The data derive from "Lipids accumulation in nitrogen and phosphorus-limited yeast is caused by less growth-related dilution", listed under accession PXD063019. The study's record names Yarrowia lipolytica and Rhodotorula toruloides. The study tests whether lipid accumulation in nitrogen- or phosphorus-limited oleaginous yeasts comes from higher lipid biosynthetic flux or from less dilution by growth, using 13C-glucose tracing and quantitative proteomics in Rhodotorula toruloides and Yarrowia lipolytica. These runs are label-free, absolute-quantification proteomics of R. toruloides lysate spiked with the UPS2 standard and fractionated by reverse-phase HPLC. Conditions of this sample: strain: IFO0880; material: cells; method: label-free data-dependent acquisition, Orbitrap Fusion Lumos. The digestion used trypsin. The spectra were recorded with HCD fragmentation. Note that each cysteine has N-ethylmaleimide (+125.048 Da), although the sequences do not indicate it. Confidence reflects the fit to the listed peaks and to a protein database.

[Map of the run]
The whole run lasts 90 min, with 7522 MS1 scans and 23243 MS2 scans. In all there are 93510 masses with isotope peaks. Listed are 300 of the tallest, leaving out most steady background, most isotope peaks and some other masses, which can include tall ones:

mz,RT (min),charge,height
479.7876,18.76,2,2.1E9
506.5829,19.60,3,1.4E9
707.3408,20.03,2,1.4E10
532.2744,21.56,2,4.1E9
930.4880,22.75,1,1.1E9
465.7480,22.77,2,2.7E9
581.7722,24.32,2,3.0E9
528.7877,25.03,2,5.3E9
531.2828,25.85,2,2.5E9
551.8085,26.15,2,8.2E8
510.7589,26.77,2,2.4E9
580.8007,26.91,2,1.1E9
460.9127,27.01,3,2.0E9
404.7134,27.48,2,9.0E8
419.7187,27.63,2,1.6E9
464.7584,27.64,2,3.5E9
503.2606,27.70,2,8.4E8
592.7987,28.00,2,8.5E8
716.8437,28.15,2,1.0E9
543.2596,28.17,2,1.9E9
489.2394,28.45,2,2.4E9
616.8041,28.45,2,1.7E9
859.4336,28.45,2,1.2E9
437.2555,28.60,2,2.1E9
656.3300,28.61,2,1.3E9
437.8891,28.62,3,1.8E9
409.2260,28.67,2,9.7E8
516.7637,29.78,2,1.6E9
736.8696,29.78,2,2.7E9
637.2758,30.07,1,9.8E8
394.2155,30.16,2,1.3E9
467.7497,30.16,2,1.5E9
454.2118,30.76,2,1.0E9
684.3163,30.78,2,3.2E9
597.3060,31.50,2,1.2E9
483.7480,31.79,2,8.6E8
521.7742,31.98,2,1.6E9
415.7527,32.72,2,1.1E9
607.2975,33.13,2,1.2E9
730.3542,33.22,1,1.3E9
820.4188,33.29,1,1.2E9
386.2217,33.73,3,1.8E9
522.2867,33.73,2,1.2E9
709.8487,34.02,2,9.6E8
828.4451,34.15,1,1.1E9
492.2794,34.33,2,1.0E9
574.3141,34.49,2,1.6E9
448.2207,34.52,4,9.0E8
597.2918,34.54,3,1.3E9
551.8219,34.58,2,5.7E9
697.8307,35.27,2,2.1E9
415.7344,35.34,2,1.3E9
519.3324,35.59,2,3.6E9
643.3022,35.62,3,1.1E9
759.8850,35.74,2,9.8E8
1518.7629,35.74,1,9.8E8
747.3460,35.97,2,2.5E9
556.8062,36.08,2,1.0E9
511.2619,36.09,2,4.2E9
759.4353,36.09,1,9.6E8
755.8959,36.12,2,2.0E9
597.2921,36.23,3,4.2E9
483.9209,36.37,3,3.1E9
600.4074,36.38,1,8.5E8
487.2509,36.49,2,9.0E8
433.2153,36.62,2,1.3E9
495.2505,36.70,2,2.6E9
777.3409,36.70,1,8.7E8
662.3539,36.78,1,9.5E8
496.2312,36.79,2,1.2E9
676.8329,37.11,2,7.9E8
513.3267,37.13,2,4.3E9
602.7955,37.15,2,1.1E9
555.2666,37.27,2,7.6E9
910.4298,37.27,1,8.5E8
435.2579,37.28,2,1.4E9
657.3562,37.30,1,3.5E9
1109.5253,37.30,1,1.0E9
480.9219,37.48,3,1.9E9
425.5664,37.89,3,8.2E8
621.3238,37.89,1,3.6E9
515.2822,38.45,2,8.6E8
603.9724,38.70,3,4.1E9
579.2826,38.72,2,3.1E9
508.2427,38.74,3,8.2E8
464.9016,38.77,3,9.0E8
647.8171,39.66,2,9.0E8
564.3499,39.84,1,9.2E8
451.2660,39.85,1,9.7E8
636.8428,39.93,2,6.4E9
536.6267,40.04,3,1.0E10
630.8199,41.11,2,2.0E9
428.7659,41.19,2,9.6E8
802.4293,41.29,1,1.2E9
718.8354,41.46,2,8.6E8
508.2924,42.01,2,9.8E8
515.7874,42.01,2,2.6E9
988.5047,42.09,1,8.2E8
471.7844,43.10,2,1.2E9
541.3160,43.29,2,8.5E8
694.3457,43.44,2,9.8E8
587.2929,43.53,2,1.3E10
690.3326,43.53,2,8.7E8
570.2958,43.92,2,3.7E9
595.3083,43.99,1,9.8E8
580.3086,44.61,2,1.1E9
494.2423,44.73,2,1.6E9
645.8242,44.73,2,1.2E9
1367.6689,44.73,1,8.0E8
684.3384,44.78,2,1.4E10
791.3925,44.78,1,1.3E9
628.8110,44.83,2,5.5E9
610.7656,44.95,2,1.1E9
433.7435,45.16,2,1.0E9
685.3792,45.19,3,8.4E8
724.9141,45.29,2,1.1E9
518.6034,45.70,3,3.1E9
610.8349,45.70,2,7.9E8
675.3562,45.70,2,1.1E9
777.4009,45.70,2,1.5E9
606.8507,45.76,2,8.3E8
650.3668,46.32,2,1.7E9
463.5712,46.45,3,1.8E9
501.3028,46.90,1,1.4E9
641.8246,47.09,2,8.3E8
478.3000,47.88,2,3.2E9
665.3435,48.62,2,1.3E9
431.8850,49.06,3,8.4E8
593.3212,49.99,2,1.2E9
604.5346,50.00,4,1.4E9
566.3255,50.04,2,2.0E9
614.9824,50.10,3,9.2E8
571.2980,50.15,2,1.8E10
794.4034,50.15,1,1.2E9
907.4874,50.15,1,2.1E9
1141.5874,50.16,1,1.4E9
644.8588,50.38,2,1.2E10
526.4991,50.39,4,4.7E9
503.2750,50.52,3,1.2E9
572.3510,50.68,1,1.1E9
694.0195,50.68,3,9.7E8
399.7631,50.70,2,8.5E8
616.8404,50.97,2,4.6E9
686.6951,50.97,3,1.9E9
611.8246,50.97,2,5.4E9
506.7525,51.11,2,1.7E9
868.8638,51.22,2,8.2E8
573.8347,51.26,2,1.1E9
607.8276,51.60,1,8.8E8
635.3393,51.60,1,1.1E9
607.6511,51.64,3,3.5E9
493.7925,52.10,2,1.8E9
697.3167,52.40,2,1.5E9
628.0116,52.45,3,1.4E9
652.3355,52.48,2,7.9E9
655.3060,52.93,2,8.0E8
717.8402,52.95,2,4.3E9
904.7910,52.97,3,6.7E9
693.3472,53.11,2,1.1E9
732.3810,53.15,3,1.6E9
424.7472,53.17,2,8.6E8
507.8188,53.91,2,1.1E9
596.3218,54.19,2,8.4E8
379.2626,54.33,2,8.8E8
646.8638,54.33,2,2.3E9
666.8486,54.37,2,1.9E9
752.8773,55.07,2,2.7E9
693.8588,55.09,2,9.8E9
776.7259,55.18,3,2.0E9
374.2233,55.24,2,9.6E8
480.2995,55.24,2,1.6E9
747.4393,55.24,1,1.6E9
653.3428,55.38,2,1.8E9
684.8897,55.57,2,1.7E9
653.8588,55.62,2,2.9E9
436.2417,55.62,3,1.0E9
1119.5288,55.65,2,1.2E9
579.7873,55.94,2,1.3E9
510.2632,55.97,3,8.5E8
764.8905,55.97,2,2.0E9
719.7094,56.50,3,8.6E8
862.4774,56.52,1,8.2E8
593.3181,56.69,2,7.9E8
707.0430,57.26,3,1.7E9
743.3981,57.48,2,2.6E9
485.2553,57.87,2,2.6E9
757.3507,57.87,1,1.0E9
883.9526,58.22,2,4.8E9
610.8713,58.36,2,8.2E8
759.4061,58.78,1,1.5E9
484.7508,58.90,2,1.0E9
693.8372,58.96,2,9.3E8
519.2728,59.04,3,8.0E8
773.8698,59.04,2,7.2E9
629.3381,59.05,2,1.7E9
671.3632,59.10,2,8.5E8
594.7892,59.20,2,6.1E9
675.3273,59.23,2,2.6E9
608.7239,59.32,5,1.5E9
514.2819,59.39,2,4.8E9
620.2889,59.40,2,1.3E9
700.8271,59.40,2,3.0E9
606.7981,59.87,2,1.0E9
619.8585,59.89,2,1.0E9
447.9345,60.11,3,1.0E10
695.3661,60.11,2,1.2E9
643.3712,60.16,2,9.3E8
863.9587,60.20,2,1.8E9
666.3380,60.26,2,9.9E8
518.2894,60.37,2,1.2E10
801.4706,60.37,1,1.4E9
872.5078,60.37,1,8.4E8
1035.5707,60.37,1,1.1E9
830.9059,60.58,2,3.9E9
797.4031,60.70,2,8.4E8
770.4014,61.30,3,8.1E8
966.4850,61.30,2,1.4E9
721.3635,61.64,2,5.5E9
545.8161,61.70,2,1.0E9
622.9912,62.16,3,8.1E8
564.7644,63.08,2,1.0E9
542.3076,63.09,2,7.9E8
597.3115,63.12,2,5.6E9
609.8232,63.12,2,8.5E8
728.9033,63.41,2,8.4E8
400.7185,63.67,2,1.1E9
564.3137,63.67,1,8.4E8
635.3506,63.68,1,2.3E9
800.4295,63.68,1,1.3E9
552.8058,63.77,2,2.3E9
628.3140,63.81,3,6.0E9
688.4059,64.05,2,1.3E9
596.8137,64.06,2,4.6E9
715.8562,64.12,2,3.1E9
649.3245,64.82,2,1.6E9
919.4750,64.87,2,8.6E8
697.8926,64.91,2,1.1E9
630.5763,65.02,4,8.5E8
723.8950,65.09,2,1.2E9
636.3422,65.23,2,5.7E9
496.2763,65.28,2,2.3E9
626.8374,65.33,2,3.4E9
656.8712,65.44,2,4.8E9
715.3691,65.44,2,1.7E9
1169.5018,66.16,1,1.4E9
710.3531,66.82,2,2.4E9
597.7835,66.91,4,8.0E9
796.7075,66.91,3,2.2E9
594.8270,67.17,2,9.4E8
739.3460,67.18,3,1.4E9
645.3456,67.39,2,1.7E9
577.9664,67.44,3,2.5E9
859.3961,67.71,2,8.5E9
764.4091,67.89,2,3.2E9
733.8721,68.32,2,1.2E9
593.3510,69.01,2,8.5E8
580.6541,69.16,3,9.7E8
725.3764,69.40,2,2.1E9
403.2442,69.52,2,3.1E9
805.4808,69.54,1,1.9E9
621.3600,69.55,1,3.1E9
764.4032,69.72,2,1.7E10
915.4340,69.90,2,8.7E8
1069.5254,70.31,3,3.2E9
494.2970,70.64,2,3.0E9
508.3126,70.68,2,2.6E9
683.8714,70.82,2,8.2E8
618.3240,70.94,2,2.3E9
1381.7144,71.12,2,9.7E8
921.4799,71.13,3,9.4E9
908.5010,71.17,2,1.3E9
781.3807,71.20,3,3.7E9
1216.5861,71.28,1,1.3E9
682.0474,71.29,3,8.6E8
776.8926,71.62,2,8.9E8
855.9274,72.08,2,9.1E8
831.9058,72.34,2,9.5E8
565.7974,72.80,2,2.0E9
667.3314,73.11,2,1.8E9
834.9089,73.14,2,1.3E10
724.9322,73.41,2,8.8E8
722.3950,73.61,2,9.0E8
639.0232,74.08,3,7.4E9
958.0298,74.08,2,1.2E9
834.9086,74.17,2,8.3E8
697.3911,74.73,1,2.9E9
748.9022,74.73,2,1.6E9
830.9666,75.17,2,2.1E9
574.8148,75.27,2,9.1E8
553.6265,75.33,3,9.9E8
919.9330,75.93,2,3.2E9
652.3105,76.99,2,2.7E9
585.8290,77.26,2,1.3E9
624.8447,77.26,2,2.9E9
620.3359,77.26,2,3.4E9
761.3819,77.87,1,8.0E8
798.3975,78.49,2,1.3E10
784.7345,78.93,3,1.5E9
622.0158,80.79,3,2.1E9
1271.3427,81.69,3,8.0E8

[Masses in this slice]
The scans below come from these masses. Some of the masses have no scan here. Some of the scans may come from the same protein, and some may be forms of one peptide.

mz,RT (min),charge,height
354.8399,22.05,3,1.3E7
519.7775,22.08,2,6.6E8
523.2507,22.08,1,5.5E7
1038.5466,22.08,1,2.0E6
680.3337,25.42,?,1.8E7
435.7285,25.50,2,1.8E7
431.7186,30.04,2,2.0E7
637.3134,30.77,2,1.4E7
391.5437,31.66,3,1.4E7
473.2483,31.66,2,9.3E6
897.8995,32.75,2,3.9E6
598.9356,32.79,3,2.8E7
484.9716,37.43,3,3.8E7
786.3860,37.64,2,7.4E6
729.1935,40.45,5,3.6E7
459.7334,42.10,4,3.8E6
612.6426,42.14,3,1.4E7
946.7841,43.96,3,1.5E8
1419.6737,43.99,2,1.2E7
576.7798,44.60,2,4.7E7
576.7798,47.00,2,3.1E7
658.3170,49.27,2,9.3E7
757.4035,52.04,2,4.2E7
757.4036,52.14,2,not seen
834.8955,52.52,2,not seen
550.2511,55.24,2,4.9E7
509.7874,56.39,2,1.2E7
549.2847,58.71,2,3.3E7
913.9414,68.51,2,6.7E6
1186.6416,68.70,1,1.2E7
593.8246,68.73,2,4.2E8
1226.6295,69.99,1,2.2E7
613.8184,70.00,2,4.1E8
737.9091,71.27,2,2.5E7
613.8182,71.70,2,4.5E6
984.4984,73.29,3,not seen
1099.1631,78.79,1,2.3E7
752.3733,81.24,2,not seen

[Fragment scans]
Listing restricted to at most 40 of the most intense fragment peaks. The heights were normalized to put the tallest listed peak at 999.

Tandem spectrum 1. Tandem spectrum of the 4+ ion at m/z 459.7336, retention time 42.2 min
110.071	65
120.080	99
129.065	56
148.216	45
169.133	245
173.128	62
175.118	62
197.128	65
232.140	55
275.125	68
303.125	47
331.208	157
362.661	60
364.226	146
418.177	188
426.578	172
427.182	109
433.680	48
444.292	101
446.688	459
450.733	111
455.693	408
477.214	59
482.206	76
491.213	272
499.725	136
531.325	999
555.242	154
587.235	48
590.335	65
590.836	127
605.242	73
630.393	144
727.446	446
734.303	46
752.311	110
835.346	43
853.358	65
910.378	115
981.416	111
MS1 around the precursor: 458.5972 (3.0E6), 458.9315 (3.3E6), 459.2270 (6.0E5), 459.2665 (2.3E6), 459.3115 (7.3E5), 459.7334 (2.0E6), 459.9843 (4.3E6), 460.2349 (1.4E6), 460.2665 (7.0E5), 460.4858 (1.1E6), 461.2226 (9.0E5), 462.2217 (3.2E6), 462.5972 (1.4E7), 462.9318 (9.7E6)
Potential peptides:
1. HHQDSFTGAQPVSIVGR (99%)
Peak assignments: 110.071 [imm H], 120.080 [imm F], 129.065 [GA internal], 169.133 [PV-CO internal], 175.118 [y1], 197.128 [PV internal], 232.140 [y2], 275.125 [b2], 303.125 [b5^2], 331.208 [y3], 364.226 [y7^2], 418.177 [b7-H2O^2], 427.182 [b7^2], 444.292 [y4], 446.688 [b8-H2O^2], 455.693 [b8^2], 482.206 [b9-H2O^2], 491.213 [b9^2], 531.325 [y5], 555.242 [b10^2], 587.235 [b5-H2O], 605.242 [b5], 630.393 [y6], 727.446 [y7], 734.303 [b6-H2O], 752.311 [b6], 835.346 [b7-H2O], 853.358 [b7], 910.378 [b8], 981.416 [b9]

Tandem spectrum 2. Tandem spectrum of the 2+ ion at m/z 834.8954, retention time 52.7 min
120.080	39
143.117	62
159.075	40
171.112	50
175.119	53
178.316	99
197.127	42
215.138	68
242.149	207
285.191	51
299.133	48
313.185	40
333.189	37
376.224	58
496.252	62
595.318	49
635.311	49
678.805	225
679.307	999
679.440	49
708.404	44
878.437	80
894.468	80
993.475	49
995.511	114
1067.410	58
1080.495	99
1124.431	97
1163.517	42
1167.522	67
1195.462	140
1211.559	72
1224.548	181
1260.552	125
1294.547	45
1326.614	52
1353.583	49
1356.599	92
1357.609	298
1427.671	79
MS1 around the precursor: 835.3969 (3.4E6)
Potential peptides:
1. GLAAPPGAEQDDVWDK (60%)
Peak assignments: 143.117 [a2], 171.112 [b2], 242.149 [b3], 285.191 [a4], 313.185 [b4], 678.805 [y12^2], 1356.599 [y12]

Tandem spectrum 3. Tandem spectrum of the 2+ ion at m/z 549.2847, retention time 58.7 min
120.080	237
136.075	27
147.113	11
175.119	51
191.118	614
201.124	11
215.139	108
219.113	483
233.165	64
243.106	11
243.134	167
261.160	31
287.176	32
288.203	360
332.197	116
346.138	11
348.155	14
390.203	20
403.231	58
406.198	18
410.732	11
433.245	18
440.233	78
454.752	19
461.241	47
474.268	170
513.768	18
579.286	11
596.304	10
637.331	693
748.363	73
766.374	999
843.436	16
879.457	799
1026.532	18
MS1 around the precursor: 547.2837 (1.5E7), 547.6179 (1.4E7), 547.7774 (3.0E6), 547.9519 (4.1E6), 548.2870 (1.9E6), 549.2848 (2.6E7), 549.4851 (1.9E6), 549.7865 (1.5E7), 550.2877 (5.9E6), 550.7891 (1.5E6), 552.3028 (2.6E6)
Potential peptides:
1. AFIEYADLR (99%)
Peak assignments: 120.080 [imm F], 136.075 [imm Y], 175.119 [y1], 191.118 [a2], 215.139 [IE-CO internal], 219.113 [b2], 233.165 [FI-CO internal], 243.134 [IE internal], 261.160 [FI internal], 288.203 [y2], 332.197 [b3], 390.203 [FIE internal], 403.231 [y3], 406.198 [IEY internal], 433.245 [a4], 440.233 [y7^2], 461.241 [b4], 474.268 [y4], 513.768 [y8^2], 637.331 [y5], 748.363 [y6-H2O], 766.374 [y6], 879.457 [y7], 1026.532 [y8]

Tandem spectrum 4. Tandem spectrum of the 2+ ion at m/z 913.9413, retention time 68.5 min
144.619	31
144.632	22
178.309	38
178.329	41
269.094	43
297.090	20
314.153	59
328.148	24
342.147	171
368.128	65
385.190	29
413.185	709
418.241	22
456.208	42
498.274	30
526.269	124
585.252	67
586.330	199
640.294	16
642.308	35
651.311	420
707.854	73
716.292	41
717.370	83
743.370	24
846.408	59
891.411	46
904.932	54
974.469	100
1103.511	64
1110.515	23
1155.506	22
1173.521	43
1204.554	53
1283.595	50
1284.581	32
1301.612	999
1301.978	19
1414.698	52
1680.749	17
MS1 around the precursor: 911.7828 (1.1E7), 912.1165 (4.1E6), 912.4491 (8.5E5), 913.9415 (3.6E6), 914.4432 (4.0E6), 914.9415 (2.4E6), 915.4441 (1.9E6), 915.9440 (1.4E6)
Potential peptides:
1. CLALPTEQEMPARDK (99%)
Peak assignments: 314.153 [a2], 328.148 [PTE internal], 342.147 [b2], 385.190 [a3], 413.185 [b3], 418.241 [y3], 456.208 [PTEQ internal], 498.274 [a4], 526.269 [b4], 585.252 [PTEQE internal], 586.330 [y5], 642.308 [y11-H2O^2], 651.311 [y11^2], 707.854 [y12^2], 716.292 [PTEQEM internal], 717.370 [y6], 743.370 [y13^2], 846.408 [y7], 904.932 [prec-H2O^2], 974.469 [y8], 1103.511 [y9], 1110.515 [b9], 1204.554 [y10], 1283.595 [y11-H2O], 1284.581 [y11-NH3], 1301.612 [y11], 1414.698 [y12]

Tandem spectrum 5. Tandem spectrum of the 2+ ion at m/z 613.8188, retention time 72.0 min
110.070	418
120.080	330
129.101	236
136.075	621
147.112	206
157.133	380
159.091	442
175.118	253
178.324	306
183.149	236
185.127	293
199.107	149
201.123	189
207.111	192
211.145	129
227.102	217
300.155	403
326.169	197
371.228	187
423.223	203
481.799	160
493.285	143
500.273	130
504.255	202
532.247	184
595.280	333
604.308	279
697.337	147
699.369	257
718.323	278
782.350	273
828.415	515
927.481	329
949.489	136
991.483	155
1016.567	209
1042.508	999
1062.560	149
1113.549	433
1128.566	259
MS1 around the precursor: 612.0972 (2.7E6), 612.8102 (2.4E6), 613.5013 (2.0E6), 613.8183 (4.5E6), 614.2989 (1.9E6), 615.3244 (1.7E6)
Potential peptides:
1. LADVEYLFEK (99%)
Peak assignments: 120.080 [imm F], 129.101 [y1-H2O], 136.075 [imm Y], 147.112 [y1], 157.133 [a2], 185.127 [b2], 300.155 [b3], 423.223 [y3], 699.369 [y5], 828.415 [y6], 927.481 [y7], 1042.508 [y8], 1113.549 [y9]

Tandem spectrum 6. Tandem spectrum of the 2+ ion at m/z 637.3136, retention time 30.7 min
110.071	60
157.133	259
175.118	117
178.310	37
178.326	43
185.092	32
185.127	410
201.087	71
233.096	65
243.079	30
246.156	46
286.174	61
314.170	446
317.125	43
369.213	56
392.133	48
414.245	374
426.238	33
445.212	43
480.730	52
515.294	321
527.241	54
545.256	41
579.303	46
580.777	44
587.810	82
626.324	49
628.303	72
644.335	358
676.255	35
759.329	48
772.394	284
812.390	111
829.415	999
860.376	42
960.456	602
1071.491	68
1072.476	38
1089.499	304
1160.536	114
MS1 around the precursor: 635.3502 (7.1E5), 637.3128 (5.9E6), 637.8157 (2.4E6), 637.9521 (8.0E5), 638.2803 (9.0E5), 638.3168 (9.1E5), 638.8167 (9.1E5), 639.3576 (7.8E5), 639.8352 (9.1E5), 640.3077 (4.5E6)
Potential peptides:
1. LAEMGQETPAAR (99%)
Peak assignments: 157.133 [a2], 175.118 [y1], 185.127 [b2], 201.087 [AE internal], 246.156 [y2], 286.174 [a3], 314.170 [b3], 317.125 [MGQ internal], 414.245 [y4], 445.212 [b4], 480.730 [y9^2], 515.294 [y5], 545.256 [y10^2], 580.777 [y11^2], 626.324 [y6-H2O], 628.303 [prec-H2O^2], 644.335 [y6], 759.329 [b7], 772.394 [y7], 812.390 [y8-NH3], 829.415 [y8], 860.376 [b8], 960.456 [y9], 1071.491 [y10-H2O], 1072.476 [y10-NH3], 1089.499 [y10], 1160.536 [y11]

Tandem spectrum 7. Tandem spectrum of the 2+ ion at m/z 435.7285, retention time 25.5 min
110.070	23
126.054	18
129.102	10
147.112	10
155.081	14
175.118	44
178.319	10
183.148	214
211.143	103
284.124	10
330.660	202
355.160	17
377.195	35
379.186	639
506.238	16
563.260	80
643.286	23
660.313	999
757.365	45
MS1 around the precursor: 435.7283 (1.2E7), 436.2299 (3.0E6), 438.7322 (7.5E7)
Potential peptides:
1. LPPGEAMR (99%)
Peak assignments: 155.081 [PG internal], 175.118 [y1], 183.148 [a2], 211.143 [b2], 284.124 [PGE internal], 330.660 [y6^2], 355.160 [PGEA internal], 377.195 [y3], 379.186 [y7^2], 506.238 [y4], 563.260 [y5], 643.286 [y6-NH3], 660.313 [y6], 757.365 [y7]

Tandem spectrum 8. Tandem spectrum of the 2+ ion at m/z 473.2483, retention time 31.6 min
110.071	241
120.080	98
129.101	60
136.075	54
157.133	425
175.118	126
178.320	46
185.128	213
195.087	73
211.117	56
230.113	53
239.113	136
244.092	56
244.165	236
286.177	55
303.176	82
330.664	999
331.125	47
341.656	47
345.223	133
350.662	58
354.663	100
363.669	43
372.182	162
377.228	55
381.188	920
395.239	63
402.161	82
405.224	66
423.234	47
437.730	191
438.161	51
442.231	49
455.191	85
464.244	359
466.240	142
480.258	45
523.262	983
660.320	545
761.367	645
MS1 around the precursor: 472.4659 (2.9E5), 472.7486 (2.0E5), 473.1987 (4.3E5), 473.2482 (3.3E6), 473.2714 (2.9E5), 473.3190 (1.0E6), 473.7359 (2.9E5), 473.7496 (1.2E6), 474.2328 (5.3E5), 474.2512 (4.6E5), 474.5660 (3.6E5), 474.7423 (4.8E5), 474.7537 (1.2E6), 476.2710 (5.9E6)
Potential peptides:
1. ALTHGYGAR (99%)
Peak assignments: 110.071 [imm H], 136.075 [imm Y], 157.133 [a2], 175.118 [y1], 185.128 [b2], 195.087 [HG internal], 211.117 [TH-CO internal], 239.113 [TH internal], 286.177 [b3], 303.176 [y3], 330.664 [y6^2], 372.182 [y7-H2O^2], 381.188 [y7^2], 395.239 [a4], 405.224 [b4-H2O], 423.234 [b4], 437.730 [y8^2], 464.244 [prec-H2O^2], 466.240 [y4], 480.258 [b5], 523.262 [y5], 660.320 [y6], 761.367 [y7]

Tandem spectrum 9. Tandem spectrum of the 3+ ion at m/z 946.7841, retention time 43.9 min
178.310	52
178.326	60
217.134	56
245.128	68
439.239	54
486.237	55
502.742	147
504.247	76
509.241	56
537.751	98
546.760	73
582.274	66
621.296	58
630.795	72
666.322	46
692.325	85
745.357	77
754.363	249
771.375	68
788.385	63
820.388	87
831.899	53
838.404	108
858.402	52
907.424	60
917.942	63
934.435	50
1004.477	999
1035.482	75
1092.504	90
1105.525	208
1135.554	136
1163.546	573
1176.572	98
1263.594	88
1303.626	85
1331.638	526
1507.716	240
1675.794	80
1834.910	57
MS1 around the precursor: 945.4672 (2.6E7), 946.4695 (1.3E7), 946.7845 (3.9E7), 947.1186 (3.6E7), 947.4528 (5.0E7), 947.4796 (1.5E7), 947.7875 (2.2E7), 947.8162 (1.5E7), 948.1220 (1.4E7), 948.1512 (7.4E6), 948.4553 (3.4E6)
Potential peptides:
1. RPGSSGTGAYTGAPAPFSATPSGAASGASGSR (90%)
Peak assignments: 245.128 [y2-NH3], 502.742 [y12^2], 504.247 [PFSAT internal], 509.241 [b11-H2O^2], 537.751 [b12-H2O^2], 546.760 [b12^2], 582.274 [b13^2], 621.296 [y7], 630.795 [b14^2], 666.322 [b15^2], 692.325 [y8], 745.357 [y9-H2O], 754.363 [y17^2], 771.375 [b9], 788.385 [b17^2], 820.388 [y10], 831.899 [b18^2], 838.404 [y19^2], 858.402 [b19-H2O^2], 907.424 [y11], 917.942 [b20^2], 934.435 [b10], 1004.477 [y12], 1035.482 [b11], 1092.504 [b12], 1105.525 [y13], 1135.554 [a13], 1163.546 [b13], 1176.572 [y14], 1263.594 [y15], 1331.638 [b15], 1507.716 [y17], 1675.794 [y19]

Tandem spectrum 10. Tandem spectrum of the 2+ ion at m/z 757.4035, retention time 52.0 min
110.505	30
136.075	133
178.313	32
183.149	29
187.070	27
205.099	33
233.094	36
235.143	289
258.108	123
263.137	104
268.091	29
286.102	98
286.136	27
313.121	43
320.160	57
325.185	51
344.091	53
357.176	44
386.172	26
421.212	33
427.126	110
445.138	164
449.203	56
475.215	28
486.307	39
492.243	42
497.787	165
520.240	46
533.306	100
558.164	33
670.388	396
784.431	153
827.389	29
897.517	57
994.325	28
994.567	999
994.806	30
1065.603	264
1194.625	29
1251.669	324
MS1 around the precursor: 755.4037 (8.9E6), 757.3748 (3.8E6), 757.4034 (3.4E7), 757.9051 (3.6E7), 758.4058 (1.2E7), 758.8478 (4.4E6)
Potential peptides:
1. YVGEAPLNPSPTLR (99%)
Peak assignments: 136.075 [imm Y], 187.070 [GE internal], 235.143 [a2], 258.108 [GEA internal], 263.137 [b2], 320.160 [b3], 325.185 [PLN internal], 357.176 [VGEA internal], 449.203 [b4], 486.307 [y4], 492.243 [a5], 497.787 [y9^2], 520.240 [b5], 533.306 [y10^2], 670.388 [y6], 784.431 [y7], 827.389 [b8-NH3], 897.517 [y8], 994.567 [y9], 1065.603 [y10], 1251.669 [y12]

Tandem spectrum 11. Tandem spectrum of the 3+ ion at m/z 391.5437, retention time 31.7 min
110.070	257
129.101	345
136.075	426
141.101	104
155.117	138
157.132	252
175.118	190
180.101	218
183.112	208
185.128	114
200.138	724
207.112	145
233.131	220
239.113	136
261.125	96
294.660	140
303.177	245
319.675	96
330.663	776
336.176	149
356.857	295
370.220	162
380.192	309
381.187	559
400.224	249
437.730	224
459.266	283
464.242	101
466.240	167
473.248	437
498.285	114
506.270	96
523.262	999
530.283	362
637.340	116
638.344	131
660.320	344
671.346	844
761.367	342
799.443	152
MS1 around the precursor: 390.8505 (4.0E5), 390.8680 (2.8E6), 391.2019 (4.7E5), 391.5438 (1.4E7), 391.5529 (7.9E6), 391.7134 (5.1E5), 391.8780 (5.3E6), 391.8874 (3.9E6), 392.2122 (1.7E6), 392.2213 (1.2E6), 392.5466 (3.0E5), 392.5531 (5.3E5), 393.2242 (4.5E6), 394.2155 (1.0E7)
Compared with scan 8, this peptide measures about 227.13 Da heavier. The two peak together, so the shorter may have broken off the longer in the ion source. Recurring here: that scan's y3, y4, y5, y6, y6^2, y7, y7^2 and y8^2.
Potential peptides:
1. NLALTHGYGAR (65%)
2. NIALTHGYGAR (35%)
Peak assignments (first sequence): 110.070 [imm H], 136.075 [imm Y], 157.132 [LA-CO internal], 175.118 [y1], 185.128 [LA internal], 200.138 [a2], 239.113 [TH internal], 303.177 [y3], 330.663 [y6^2], 381.187 [y7^2], 437.730 [y8^2], 466.240 [y4], 473.248 [y9^2], 523.262 [y5], 660.320 [y6], 761.367 [y7]

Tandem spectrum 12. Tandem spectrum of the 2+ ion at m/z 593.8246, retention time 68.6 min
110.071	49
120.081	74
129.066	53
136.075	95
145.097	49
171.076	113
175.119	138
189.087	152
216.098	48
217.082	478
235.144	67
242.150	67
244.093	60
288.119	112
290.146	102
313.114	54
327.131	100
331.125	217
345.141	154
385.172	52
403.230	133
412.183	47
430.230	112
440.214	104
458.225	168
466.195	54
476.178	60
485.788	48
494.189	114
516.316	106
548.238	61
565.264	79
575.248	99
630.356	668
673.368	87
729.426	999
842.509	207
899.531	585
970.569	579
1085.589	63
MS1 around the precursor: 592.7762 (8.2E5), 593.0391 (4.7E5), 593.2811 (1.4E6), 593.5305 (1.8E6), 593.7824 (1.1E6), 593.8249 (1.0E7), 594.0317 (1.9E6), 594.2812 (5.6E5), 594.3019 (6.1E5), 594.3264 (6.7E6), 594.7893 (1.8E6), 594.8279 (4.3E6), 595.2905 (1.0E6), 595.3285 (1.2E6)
Potential peptides:
1. TDAGLVNLLDR (99%)
Peak assignments: 129.066 [AG internal], 175.119 [y1], 189.087 [a2], 217.082 [b2], 242.150 [AGL internal], 244.093 [DAG internal], 288.119 [b3], 290.146 [y2], 327.131 [b4-H2O], 345.141 [b4], 403.230 [y3], 430.230 [a5], 440.214 [b5-H2O], 458.225 [b5], 485.788 [y9^2], 516.316 [y4], 630.356 [y5], 729.426 [y6], 842.509 [y7], 899.531 [y8], 970.569 [y9], 1085.589 [y10]

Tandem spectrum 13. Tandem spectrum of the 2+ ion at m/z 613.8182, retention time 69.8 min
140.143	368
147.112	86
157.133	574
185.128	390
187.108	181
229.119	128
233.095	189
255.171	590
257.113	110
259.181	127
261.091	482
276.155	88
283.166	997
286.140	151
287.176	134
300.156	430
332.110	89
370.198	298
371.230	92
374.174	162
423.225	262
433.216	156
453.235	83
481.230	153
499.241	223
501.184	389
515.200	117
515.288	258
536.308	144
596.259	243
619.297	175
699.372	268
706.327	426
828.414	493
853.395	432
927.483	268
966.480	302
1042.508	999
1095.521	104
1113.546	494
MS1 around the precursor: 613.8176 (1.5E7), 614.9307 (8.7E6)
Same precursor as scan 5, but 2 min earlier. Recurring here: scan 5's b3, y1, y3, y5, y6, y7, y8 and y9.
Potential peptides:
1. LADVEYLFEK (99%)
Peak assignments: 147.112 [y1], 157.133 [a2], 185.128 [b2], 276.155 [y2], 286.140 [ADV internal], 300.156 [b3], 423.225 [y3], 536.308 [y4], 699.372 [y5], 828.414 [y6], 927.483 [y7], 1042.508 [y8], 1113.546 [y9]

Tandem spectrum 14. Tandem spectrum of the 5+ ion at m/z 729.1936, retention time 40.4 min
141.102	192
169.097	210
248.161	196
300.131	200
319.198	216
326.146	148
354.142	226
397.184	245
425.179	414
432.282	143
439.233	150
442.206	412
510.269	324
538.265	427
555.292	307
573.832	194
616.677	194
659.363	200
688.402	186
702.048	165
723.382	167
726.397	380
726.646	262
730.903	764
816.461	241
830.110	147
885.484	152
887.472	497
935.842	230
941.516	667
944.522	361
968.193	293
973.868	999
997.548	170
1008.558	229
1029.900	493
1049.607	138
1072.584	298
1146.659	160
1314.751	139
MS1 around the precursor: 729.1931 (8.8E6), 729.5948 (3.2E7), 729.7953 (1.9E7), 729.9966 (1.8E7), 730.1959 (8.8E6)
Potential peptides:
1. AAGGNALPAPPAPHRPAPPKPPGPPQQQQQQQLATK (90%)
Peak assignments: 141.102 [PA-CO internal], 169.097 [PA internal], 248.161 [y2], 300.131 [AGGN internal], 319.198 [y3], 354.142 [b5-NH3], 425.179 [b6-NH3], 432.282 [y4], 442.206 [b6], 538.265 [b7-NH3], 555.292 [b7], 688.402 [y6], 723.382 [b9], 816.461 [y7], 885.484 [y24^3], 887.472 [y16^2], 941.516 [y26^3], 944.522 [y8], 973.868 [y27^3], 997.548 [y28^3], 1029.900 [y29^3], 1072.584 [y9]

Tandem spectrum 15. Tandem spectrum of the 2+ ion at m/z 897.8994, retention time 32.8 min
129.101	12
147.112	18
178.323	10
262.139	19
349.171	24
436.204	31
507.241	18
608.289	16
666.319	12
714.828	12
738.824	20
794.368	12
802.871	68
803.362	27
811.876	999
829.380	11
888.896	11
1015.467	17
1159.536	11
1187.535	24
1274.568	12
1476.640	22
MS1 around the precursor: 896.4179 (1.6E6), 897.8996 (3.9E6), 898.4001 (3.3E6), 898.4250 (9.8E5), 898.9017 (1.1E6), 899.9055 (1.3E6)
Potential peptides:
1. GDPPRGEEYWTASSDK (99%)
Peak assignments: 129.101 [y1-H2O], 147.112 [y1], 262.139 [y2], 349.171 [y3], 436.204 [y4], 507.241 [y5], 608.289 [y6], 666.319 [PPRGEE internal], 714.828 [y12^2], 794.368 [y7], 802.871 [y14-H2O^2], 803.362 [y14-NH3^2], 811.876 [y14^2], 888.896 [prec-H2O^2]

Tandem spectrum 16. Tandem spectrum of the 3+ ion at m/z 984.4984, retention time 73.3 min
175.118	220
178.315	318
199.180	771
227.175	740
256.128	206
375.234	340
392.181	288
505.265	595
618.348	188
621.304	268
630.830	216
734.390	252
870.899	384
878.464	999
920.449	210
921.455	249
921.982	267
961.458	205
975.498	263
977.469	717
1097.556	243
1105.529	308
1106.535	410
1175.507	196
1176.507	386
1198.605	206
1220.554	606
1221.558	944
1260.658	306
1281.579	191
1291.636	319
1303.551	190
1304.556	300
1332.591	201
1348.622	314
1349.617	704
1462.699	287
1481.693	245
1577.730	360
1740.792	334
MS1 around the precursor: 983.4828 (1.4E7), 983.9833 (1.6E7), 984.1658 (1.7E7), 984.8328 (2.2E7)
Potential peptides:
1. SPALDATTGFFSPPLTSPTSPSVGSTGSRK picked at isotope +1 (90%)
Peak assignments: 256.128 [b3], 630.830 [y13^2], 878.464 [y9], 921.982 [y19^2], 961.458 [b10], 1097.556 [y22^2], 1198.605 [y24^2], 1260.658 [y13], 1291.636 [y26^2]

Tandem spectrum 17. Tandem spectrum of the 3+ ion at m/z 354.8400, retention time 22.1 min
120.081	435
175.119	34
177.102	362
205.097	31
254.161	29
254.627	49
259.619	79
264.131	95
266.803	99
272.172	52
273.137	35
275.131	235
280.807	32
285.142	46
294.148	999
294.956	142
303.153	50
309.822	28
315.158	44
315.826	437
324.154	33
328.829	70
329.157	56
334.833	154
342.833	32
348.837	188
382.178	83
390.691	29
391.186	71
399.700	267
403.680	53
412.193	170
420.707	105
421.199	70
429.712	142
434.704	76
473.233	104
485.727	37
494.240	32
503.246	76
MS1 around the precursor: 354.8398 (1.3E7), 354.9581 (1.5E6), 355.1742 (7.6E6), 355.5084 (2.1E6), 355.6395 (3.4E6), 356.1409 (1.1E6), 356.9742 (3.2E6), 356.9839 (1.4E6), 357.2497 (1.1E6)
Potential peptides:
1. GFDRPPPPR + an aluminium ion in place of three protons (+23.958 Da) (site open) (45%)
Peak assignments: 120.081 [imm F], 175.119 [y1], 177.102 [a2], 205.097 [b2], 254.161 [y2-H2O], 272.172 [y2], 348.837 [prec-H2O^3], 420.707 [y7-H2O^2], 421.199 [y7-NH3^2], 429.712 [y7^2], 494.240 [y8-H2O^2], 503.246 [y8^2]

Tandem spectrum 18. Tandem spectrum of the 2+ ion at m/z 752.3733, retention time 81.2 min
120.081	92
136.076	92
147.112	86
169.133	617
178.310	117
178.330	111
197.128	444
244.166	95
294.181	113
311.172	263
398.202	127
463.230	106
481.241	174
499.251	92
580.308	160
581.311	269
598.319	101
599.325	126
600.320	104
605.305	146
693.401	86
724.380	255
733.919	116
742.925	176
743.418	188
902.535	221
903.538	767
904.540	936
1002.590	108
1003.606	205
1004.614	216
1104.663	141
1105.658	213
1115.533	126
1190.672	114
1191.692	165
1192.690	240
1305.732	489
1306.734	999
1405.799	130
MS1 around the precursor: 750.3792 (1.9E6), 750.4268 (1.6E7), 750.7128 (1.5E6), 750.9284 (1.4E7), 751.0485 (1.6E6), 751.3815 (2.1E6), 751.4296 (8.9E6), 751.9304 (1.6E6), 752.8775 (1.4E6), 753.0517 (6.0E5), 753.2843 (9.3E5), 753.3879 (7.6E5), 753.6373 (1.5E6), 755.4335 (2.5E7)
Potential peptides: no confident match

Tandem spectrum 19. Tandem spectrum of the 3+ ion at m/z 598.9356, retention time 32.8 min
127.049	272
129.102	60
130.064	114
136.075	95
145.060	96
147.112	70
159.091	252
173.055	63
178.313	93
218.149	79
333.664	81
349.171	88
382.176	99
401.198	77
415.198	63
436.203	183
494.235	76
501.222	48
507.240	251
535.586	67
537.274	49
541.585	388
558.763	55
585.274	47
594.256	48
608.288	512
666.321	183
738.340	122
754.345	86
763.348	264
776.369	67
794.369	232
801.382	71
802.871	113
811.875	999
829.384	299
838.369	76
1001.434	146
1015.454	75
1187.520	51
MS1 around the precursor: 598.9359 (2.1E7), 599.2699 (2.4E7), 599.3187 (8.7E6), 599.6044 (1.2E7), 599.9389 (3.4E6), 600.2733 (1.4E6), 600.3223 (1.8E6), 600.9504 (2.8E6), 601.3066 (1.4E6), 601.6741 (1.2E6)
Same neutral mass as scan 15, in a different charge state and at about the same time. Shared peaks include that scan's y1, y3, y4, y5, y6, y7 and y14^2.
Potential peptides:
1. GDPPRGEEYWTASSDK (99%)
Peak assignments: 129.102 [y1-H2O], 136.075 [imm Y], 145.060 [a2], 147.112 [y1], 159.091 [imm W], 173.055 [b2], 349.171 [y3], 436.203 [y4], 501.222 [b9^2], 507.240 [y5], 537.274 [PPRGE internal], 541.585 [y14^3], 594.256 [b10^2], 608.288 [y6], 666.321 [PPRGEE internal], 754.345 [y13-H2O^2], 763.348 [y13^2], 794.369 [y7], 802.871 [y14-H2O^2], 811.875 [y14^2], 838.369 [b8], 1001.434 [b9], 1187.520 [b10]

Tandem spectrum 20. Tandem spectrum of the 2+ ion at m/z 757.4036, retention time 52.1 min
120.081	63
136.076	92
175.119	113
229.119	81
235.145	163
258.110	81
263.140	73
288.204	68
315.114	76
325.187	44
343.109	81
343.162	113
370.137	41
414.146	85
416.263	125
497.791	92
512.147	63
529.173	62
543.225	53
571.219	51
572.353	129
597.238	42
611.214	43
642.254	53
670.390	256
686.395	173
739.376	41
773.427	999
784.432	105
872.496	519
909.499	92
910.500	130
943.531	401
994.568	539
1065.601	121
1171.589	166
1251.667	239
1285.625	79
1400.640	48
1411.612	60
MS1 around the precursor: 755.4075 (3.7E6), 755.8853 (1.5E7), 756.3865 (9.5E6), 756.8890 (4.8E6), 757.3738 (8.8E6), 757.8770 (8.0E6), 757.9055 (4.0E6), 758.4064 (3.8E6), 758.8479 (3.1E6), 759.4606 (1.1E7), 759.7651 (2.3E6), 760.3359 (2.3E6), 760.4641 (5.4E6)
Same precursor as scan 10 and at about the same time. Recurring here: scan 10's b2, y6, y7, y9, y9^2, y10 and y12.
Potential peptides:
1. YVGEAPLNPSPTLR (99%)
Peak assignments: 136.076 [imm Y], 175.119 [y1], 235.145 [a2], 258.110 [GEA internal], 263.140 [b2], 288.204 [y2], 325.187 [PLN internal], 497.791 [y9^2], 670.390 [y6], 784.432 [y7], 994.568 [y9], 1065.601 [y10], 1251.667 [y12]
Looks chimeric with: LDNCAVSNGVQIR (2+), giving 229.119 [b2], 343.162 [b3], 416.263 [y3], 571.219 [b4], 572.353 [y5], 642.254 [b5], 686.395 [y6], 773.427 [y7], 872.496 [y8], 943.531 [y9], 1171.589 [y10]

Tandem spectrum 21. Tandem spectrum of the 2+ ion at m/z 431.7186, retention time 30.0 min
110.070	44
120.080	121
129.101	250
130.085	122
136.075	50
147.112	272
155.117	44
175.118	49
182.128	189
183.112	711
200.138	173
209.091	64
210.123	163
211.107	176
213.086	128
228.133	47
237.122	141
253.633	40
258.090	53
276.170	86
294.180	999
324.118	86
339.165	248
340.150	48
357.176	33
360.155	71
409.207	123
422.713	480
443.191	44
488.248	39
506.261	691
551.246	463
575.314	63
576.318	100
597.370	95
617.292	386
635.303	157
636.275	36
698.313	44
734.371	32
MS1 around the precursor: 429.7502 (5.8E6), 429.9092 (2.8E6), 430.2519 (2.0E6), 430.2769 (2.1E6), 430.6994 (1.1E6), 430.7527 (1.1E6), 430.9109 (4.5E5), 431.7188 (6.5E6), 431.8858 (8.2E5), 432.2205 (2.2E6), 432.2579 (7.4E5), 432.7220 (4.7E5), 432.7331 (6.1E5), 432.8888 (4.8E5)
Potential peptides:
1. QVEPDFK (99%)
Peak assignments: 120.080 [imm F], 129.101 [y1-H2O], 130.085 [y1-NH3], 147.112 [y1], 200.138 [a2], 210.123 [b2-H2O], 211.107 [b2-NH3], 213.086 [PD internal], 228.133 [b2], 253.633 [y4^2], 276.170 [y2-H2O], 294.180 [y2], 339.165 [b3-H2O], 340.150 [b3-NH3], 357.176 [b3], 360.155 [PDF internal], 409.207 [y3], 422.713 [prec-H2O^2], 488.248 [y4-H2O], 506.261 [y4], 551.246 [b5-H2O], 617.292 [y5-H2O], 635.303 [y5], 698.313 [b6-H2O], 734.371 [y6]

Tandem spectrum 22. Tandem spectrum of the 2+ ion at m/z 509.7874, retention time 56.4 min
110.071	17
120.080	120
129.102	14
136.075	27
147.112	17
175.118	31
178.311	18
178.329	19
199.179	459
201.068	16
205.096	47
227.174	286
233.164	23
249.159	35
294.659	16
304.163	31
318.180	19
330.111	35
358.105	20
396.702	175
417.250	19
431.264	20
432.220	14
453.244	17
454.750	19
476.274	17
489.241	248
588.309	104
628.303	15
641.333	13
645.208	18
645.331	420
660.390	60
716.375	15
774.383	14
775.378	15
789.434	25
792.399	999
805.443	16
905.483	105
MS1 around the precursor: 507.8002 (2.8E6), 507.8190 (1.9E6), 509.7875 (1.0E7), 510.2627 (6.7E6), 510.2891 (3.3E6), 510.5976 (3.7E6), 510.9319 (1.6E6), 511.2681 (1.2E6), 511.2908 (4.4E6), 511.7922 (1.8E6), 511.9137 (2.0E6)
Potential peptides:
1. LLFGVGQER (99%)
Peak assignments: 120.080 [imm F], 175.118 [y1], 199.179 [a2], 205.096 [FG internal], 227.174 [b2], 294.659 [y5^2], 304.163 [y2], 318.180 [LFG internal], 396.702 [y7^2], 417.250 [LFGV internal], 431.264 [b4], 432.220 [y3], 453.244 [y8^2], 489.241 [y4], 588.309 [y5], 628.303 [y6-NH3], 645.331 [y6], 774.383 [y7-H2O], 775.378 [y7-NH3], 792.399 [y7], 905.483 [y8]

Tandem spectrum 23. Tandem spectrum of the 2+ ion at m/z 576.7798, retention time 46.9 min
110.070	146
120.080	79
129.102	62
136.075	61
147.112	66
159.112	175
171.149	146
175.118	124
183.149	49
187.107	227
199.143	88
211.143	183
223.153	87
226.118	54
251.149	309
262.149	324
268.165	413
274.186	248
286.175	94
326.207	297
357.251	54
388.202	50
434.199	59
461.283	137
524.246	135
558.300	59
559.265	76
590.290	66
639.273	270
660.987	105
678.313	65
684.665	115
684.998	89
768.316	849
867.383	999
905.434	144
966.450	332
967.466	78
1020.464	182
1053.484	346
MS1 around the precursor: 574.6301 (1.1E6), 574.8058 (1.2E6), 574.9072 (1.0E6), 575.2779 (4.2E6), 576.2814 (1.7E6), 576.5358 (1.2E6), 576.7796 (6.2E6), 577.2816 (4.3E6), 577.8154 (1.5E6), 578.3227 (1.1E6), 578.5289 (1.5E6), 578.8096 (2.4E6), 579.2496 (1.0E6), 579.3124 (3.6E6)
Potential peptides:
1. VSVVEDFDSR (99%)
Peak assignments: 120.080 [imm F], 159.112 [a2], 171.149 [VV-CO internal], 175.118 [y1], 187.107 [b2], 199.143 [VV internal], 262.149 [y2], 268.165 [b3-H2O], 286.175 [b3], 434.199 [y7^2], 524.246 [y4], 639.273 [y5], 768.316 [y6], 867.383 [y7], 966.450 [y8], 1053.484 [y9]

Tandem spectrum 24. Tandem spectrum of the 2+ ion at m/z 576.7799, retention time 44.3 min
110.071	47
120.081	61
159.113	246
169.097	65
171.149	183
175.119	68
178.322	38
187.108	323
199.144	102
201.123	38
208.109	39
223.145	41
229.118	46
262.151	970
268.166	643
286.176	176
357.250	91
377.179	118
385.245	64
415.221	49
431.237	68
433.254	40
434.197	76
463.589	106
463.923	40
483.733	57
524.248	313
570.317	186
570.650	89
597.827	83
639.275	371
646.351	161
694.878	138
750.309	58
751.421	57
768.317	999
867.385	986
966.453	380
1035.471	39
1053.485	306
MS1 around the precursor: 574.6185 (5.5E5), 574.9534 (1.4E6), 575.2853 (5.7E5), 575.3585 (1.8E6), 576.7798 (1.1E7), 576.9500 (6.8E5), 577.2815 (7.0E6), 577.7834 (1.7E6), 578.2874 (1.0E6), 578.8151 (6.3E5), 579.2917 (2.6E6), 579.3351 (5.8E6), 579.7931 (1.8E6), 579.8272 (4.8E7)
The same precursor as scan 23, but 3 min earlier. Shared peaks include scan 23's y2, y4, y5, y6, y7, y7^2, y8 and y9.
Potential peptides:
1. VSVVEDFDSR (99%)
Peak assignments: 120.081 [imm F], 159.113 [a2], 169.097 [b2-H2O], 171.149 [VV-CO internal], 175.119 [y1], 187.108 [b2], 199.144 [VV internal], 201.123 [VE-CO internal], 229.118 [VE internal], 262.151 [y2], 268.166 [b3-H2O], 286.176 [b3], 357.250 [a4], 377.179 [y3], 385.245 [b4], 415.221 [SVVE internal], 434.197 [y7^2], 483.733 [y8^2], 524.248 [y4], 639.275 [y5], 750.309 [y6-H2O], 768.317 [y6], 867.385 [y7], 966.453 [y8], 1035.471 [y9-H2O], 1053.485 [y9]

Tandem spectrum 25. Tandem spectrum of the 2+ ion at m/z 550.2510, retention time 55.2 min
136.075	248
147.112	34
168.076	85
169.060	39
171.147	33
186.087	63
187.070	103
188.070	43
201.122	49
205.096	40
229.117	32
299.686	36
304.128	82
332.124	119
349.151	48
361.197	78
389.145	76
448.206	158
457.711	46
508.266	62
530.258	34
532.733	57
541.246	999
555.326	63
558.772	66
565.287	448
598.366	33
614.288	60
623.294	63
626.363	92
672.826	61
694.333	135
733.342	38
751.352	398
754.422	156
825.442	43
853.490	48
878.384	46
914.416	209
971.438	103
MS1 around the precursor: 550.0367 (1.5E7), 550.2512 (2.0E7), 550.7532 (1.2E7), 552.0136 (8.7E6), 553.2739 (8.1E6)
Potential peptides:
1. QGYGEGFRW (99%)
Peak assignments: 136.075 [imm Y], 168.076 [b2-H2O], 169.060 [b2-NH3], 186.087 [b2], 187.070 [GE internal], 205.096 [y1], 332.124 [b3-NH3], 349.151 [b3], 361.197 [y2], 389.145 [b4-NH3], 448.206 [b8^2], 457.711 [y7^2], 508.266 [y3], 541.246 [prec-H2O^2], 565.287 [y4], 694.333 [y5], 733.342 [y6-H2O], 751.352 [y6], 878.384 [b8-NH3], 914.416 [y7], 971.438 [y8]

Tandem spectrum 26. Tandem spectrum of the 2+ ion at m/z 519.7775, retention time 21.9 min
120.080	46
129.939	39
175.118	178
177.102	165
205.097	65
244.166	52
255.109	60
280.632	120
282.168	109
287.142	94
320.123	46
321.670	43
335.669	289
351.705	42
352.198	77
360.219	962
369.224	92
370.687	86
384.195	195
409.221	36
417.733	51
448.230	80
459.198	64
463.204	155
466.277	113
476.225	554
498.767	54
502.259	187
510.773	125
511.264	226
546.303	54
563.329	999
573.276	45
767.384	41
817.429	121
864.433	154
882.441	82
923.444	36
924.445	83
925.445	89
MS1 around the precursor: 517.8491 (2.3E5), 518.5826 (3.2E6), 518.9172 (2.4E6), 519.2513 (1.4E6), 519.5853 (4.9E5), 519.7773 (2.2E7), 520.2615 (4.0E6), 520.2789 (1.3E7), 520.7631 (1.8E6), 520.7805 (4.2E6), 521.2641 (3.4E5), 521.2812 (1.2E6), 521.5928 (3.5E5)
Potential peptides:
1. GFDRPPPPR (99%)
Peak assignments: 120.080 [imm F], 175.118 [y1], 177.102 [a2], 205.097 [b2], 282.168 [y5^2], 287.142 [b5^2], 320.123 [b3], 335.669 [b6^2], 351.705 [y6-NH3^2], 352.198 [y3-NH3], 360.219 [y6^2], 369.224 [y3], 384.195 [b7^2], 409.221 [y7-NH3^2], 417.733 [y7^2], 448.230 [a4], 459.198 [b4-NH3], 466.277 [y4], 476.225 [b4], 510.773 [prec-H2O^2], 511.264 [prec-NH3^2], 546.303 [y5-NH3], 563.329 [y5], 573.276 [b5], 767.384 [b7], 817.429 [y7-NH3], 864.433 [b8]

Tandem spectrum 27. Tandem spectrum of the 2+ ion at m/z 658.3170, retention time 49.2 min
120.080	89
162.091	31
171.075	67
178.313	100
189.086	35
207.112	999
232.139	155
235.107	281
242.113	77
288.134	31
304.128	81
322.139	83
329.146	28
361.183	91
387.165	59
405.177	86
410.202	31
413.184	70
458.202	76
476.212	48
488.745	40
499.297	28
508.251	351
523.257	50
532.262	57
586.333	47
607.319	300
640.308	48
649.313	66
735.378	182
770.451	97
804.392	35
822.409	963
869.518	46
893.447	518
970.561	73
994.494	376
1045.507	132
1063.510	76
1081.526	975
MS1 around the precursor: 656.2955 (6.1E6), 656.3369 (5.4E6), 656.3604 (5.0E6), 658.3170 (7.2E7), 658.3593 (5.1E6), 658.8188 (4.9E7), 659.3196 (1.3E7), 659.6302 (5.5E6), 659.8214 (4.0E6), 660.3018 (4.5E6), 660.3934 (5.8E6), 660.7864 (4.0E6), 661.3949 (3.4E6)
Potential peptides:
1. SFSTASQVFEGR (99%)
Peak assignments: 120.080 [imm F], 171.075 [ST-H2O internal], 189.086 [ST internal], 207.112 [a2], 232.139 [y2], 235.107 [b2], 304.128 [b3-H2O], 322.139 [b3], 361.183 [y3], 405.177 [b4-H2O], 476.212 [b5-H2O], 488.745 [y9-H2O^2], 508.251 [y4], 532.262 [y10-H2O^2], 607.319 [y5], 649.313 [prec-H2O^2], 735.378 [y6], 804.392 [y7-H2O], 822.409 [y7], 893.447 [y8], 994.494 [y9], 1063.510 [y10-H2O], 1081.526 [y10]

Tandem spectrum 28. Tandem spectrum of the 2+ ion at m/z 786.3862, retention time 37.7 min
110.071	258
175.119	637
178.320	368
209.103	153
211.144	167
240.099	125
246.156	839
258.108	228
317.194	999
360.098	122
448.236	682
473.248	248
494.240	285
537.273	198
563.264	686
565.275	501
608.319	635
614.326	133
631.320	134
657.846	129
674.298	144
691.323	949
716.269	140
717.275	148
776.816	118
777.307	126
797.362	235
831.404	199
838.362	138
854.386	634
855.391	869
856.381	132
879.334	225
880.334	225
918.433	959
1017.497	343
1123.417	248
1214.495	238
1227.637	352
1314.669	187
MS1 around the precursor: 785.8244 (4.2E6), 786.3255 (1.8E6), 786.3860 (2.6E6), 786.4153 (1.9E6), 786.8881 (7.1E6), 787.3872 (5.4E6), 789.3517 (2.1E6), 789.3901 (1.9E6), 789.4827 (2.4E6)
Potential peptides:
1. EQSPLVSAEGTPGSGR (99%)
Peak assignments: 175.119 [y1], 240.099 [b2-H2O], 258.108 [b2], 473.248 [y5], 537.273 [b5-H2O], 614.326 [y13^2], 631.320 [y7], 657.846 [y14^2], 831.404 [y9], 918.433 [y10], 1017.497 [y11], 1227.637 [y13], 1314.669 [y14]

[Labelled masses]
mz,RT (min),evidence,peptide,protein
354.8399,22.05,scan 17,GFDRPPPPR with an aluminium ion in place of three protons (+23.958 Da); the site is not settled (only a guess),"BY PROTMAP: gi|472582085|gb|EMS19787.1| splicing factor, arginine/serine-rich 4 [Rhodosporidium toruloides NP11] gi|647394323|emb|CDR35552.1| RHTO0S01e01860g1_1 [Rhodosporidium toruloides] (A0A0K3CQT7), if the peptide is right"
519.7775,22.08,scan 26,GFDRPPPPR,"BY PROTMAP: gi|472582085|gb|EMS19787.1| splicing factor, arginine/serine-rich 4 [Rhodosporidium toruloides NP11] gi|647394323|emb|CDR35552.1| RHTO0S01e01860g1_1 [Rhodosporidium toruloides] (A0A0K3CQT7)"
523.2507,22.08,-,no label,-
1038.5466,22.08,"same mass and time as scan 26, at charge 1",GFDRPPPPR,"BY PROTMAP: gi|472582085|gb|EMS19787.1| splicing factor, arginine/serine-rich 4 [Rhodosporidium toruloides NP11] gi|647394323|emb|CDR35552.1| RHTO0S01e01860g1_1 [Rhodosporidium toruloides] (A0A0K3CQT7)"
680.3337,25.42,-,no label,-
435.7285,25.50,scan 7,LPPGEAMR,BY PROTMAP: gi|647401616|emb|CDR47978.1| RHTO0S15e04522g1_1 [Rhodosporidium toruloides] (A0A0K3CLL9)
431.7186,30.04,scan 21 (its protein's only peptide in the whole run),QVEPDFK,FHA domain-containing protein (A0A2S9ZY03) (rests on one peptide)
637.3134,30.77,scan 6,LAEMGQETPAAR,BY PROTMAP: gi|472582958|gb|EMS20620.1| vacuolar import/degradation protein Vid24 [Rhodosporidium toruloides NP11] gi|647396706|emb|CDR39146.1| RHTO0S04e02300g1_1 [Rhodosporidium toruloides] (A0A0K3CJC6)
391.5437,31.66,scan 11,NLALTHGYGAR (I or L uncertain),Conserved oligomeric Golgi complex subunit 7 (A0A0K3CNY2)
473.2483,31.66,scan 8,ALTHGYGAR,Conserved oligomeric Golgi complex subunit 7 (A0A0K3CNY2)
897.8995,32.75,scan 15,GDPPRGEEYWTASSDK,BY PROTMAP: gi|647401616|emb|CDR47978.1| RHTO0S15e04522g1_1 [Rhodosporidium toruloides] (A0A0K3CLL9)
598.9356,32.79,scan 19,GDPPRGEEYWTASSDK,BY PROTMAP: gi|647401616|emb|CDR47978.1| RHTO0S15e04522g1_1 [Rhodosporidium toruloides] (A0A0K3CLL9)
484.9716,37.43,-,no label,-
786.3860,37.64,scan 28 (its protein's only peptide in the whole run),EQSPLVSAEGTPGSGR,Uncharacterized protein (A0A0K3CCG7) (rests on one peptide)
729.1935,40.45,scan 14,AAGGNALPAPPAPHRPAPPKPPGPPQQQQQQQLATK,non-specific serine/threonine protein kinase (A0A0K3C8I6)
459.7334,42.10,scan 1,HHQDSFTGAQPVSIVGR,a variant or close relative of non-specific serine/threonine protein kinase (A0A0K3C8I6)
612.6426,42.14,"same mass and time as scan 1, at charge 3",HHQDSFTGAQPVSIVGR,a variant or close relative of non-specific serine/threonine protein kinase (A0A0K3C8I6)
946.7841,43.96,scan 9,RPGSSGTGAYTGAPAPFSATPSGAASGASGSR,non-specific serine/threonine protein kinase (A0A0K3C8I6)
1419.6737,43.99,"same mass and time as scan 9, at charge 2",RPGSSGTGAYTGAPAPFSATPSGAASGASGSR,non-specific serine/threonine protein kinase (A0A0K3C8I6)
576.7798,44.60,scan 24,VSVVEDFDSR,"BY PROTMAP: gi|472582085|gb|EMS19787.1| splicing factor, arginine/serine-rich 4 [Rhodosporidium toruloides NP11] gi|647394323|emb|CDR35552.1| RHTO0S01e01860g1_1 [Rhodosporidium toruloides] (A0A0K3CQT7)"
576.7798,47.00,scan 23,VSVVEDFDSR,"BY PROTMAP: gi|472582085|gb|EMS19787.1| splicing factor, arginine/serine-rich 4 [Rhodosporidium toruloides NP11] gi|647394323|emb|CDR35552.1| RHTO0S01e01860g1_1 [Rhodosporidium toruloides] (A0A0K3CQT7)"
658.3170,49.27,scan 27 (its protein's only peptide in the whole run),SFSTASQVFEGR,Bifunctional lycopene cyclase/phytoene synthase (A0A2T0AHN0) (rests on one peptide)
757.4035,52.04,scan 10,YVGEAPLNPSPTLR,BY PROTMAP: gi|472582958|gb|EMS20620.1| vacuolar import/degradation protein Vid24 [Rhodosporidium toruloides NP11] gi|647396706|emb|CDR39146.1| RHTO0S04e02300g1_1 [Rhodosporidium toruloides] (A0A0K3CJC6)
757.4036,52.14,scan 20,YVGEAPLNPSPTLR,BY PROTMAP: gi|472582958|gb|EMS20620.1| vacuolar import/degradation protein Vid24 [Rhodosporidium toruloides NP11] gi|647396706|emb|CDR39146.1| RHTO0S04e02300g1_1 [Rhodosporidium toruloides] (A0A0K3CJC6)
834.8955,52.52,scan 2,GLAAPPGAEQDDVWDK (uncertain),"non-specific serine/threonine protein kinase (A0A0K3C8I6), if the peptide is right"
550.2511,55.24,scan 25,QGYGEGFRW,Small COPII coat GTPase SAR1 (A0A511KKG3)
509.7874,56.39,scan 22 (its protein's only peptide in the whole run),LLFGVGQER,BY PROTMAP: gi|647400271|emb|CDR45588.1| RHTO0S11e02322g1_1 [Rhodosporidium toruloides] (A0A0K3CA99) (rests on one peptide)
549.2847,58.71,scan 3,AFIEYADLR,"BY PROTMAP: gi|472582085|gb|EMS19787.1| splicing factor, arginine/serine-rich 4 [Rhodosporidium toruloides NP11] gi|647394323|emb|CDR35552.1| RHTO0S01e01860g1_1 [Rhodosporidium toruloides] (A0A0K3CQT7)"
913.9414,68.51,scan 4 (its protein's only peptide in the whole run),CLALPTEQEMPARDK,60s ribosomal protein l31 (A0A2T0A6E2) (rests on one peptide)
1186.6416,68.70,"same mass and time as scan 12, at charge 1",TDAGLVNLLDR,BY PROTMAP: gi|647401616|emb|CDR47978.1| RHTO0S15e04522g1_1 [Rhodosporidium toruloides] (A0A0K3CLL9)
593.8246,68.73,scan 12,TDAGLVNLLDR,BY PROTMAP: gi|647401616|emb|CDR47978.1| RHTO0S15e04522g1_1 [Rhodosporidium toruloides] (A0A0K3CLL9)
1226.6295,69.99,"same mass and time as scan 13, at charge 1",LADVEYLFEK,BY PROTMAP: gi|647401616|emb|CDR47978.1| RHTO0S15e04522g1_1 [Rhodosporidium toruloides] (A0A0K3CLL9)
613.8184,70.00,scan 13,LADVEYLFEK,BY PROTMAP: gi|647401616|emb|CDR47978.1| RHTO0S15e04522g1_1 [Rhodosporidium toruloides] (A0A0K3CLL9)
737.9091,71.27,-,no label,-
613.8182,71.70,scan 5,LADVEYLFEK,BY PROTMAP: gi|647401616|emb|CDR47978.1| RHTO0S15e04522g1_1 [Rhodosporidium toruloides] (A0A0K3CLL9)
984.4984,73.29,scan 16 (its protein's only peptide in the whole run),SPALDATTGFFSPPLTSPTSPSVGSTGSRK picked at isotope +1,Lysophospholipase NTE1 (A0A0K3CEY8) (rests on one peptide)
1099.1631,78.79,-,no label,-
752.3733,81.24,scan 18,no label,-

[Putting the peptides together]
- Scans 1, 9 and 14: 3 peptides of non-specific serine/threonine protein kinase (FGENESH: predicted gene_1.793, A0A0K3C8I6) or of its close relatives. Scan 2 may belong here too.
- Scans 3, 23, 24 and 26: 3 peptides of BY PROTMAP: gi|472582085|gb|EMS19787.1| splicing factor, arginine/serine-rich 4 [Rhodosporidium toruloides NP11] gi|647394323|emb|CDR35552.1| RHTO0S01e01860g1_1 [Rhodosporidium toruloides] (FGENESH: predicted gene_10.269, A0A0K3CQT7). These scans cover residues 41-49, 109-117 and 188-197 of its 283 residues. Scan 17 may belong here too.
- Scans 5, 7, 12, 13, 15 and 19: 4 peptides of BY PROTMAP: gi|647401616|emb|CDR47978.1| RHTO0S15e04522g1_1 [Rhodosporidium toruloides] (FGENESH: predicted gene_7.352, A0A0K3CLL9). These scans cover residues 39-49, 123-138, 175-184 and 386-393 of its 633 residues.
- Scans 6, 10 and 20: 2 peptides of BY PROTMAP: gi|472582958|gb|EMS20620.1| vacuolar import/degradation protein Vid24 [Rhodosporidium toruloides NP11] gi|647396706|emb|CDR39146.1| RHTO0S04e02300g1_1 [Rhodosporidium toruloides] (FGENESH: predicted gene_9.265, A0A0K3CJC6). These scans cover residues 230-241 and 252-265 of its 676 residues.
- Scans 8 and 11: 2 peptides of Conserved oligomeric Golgi complex subunit 7 (FGENESH: predicted gene_13.88, A0A0K3CNY2). These scans cover residues 555-565 of its 1013 residues.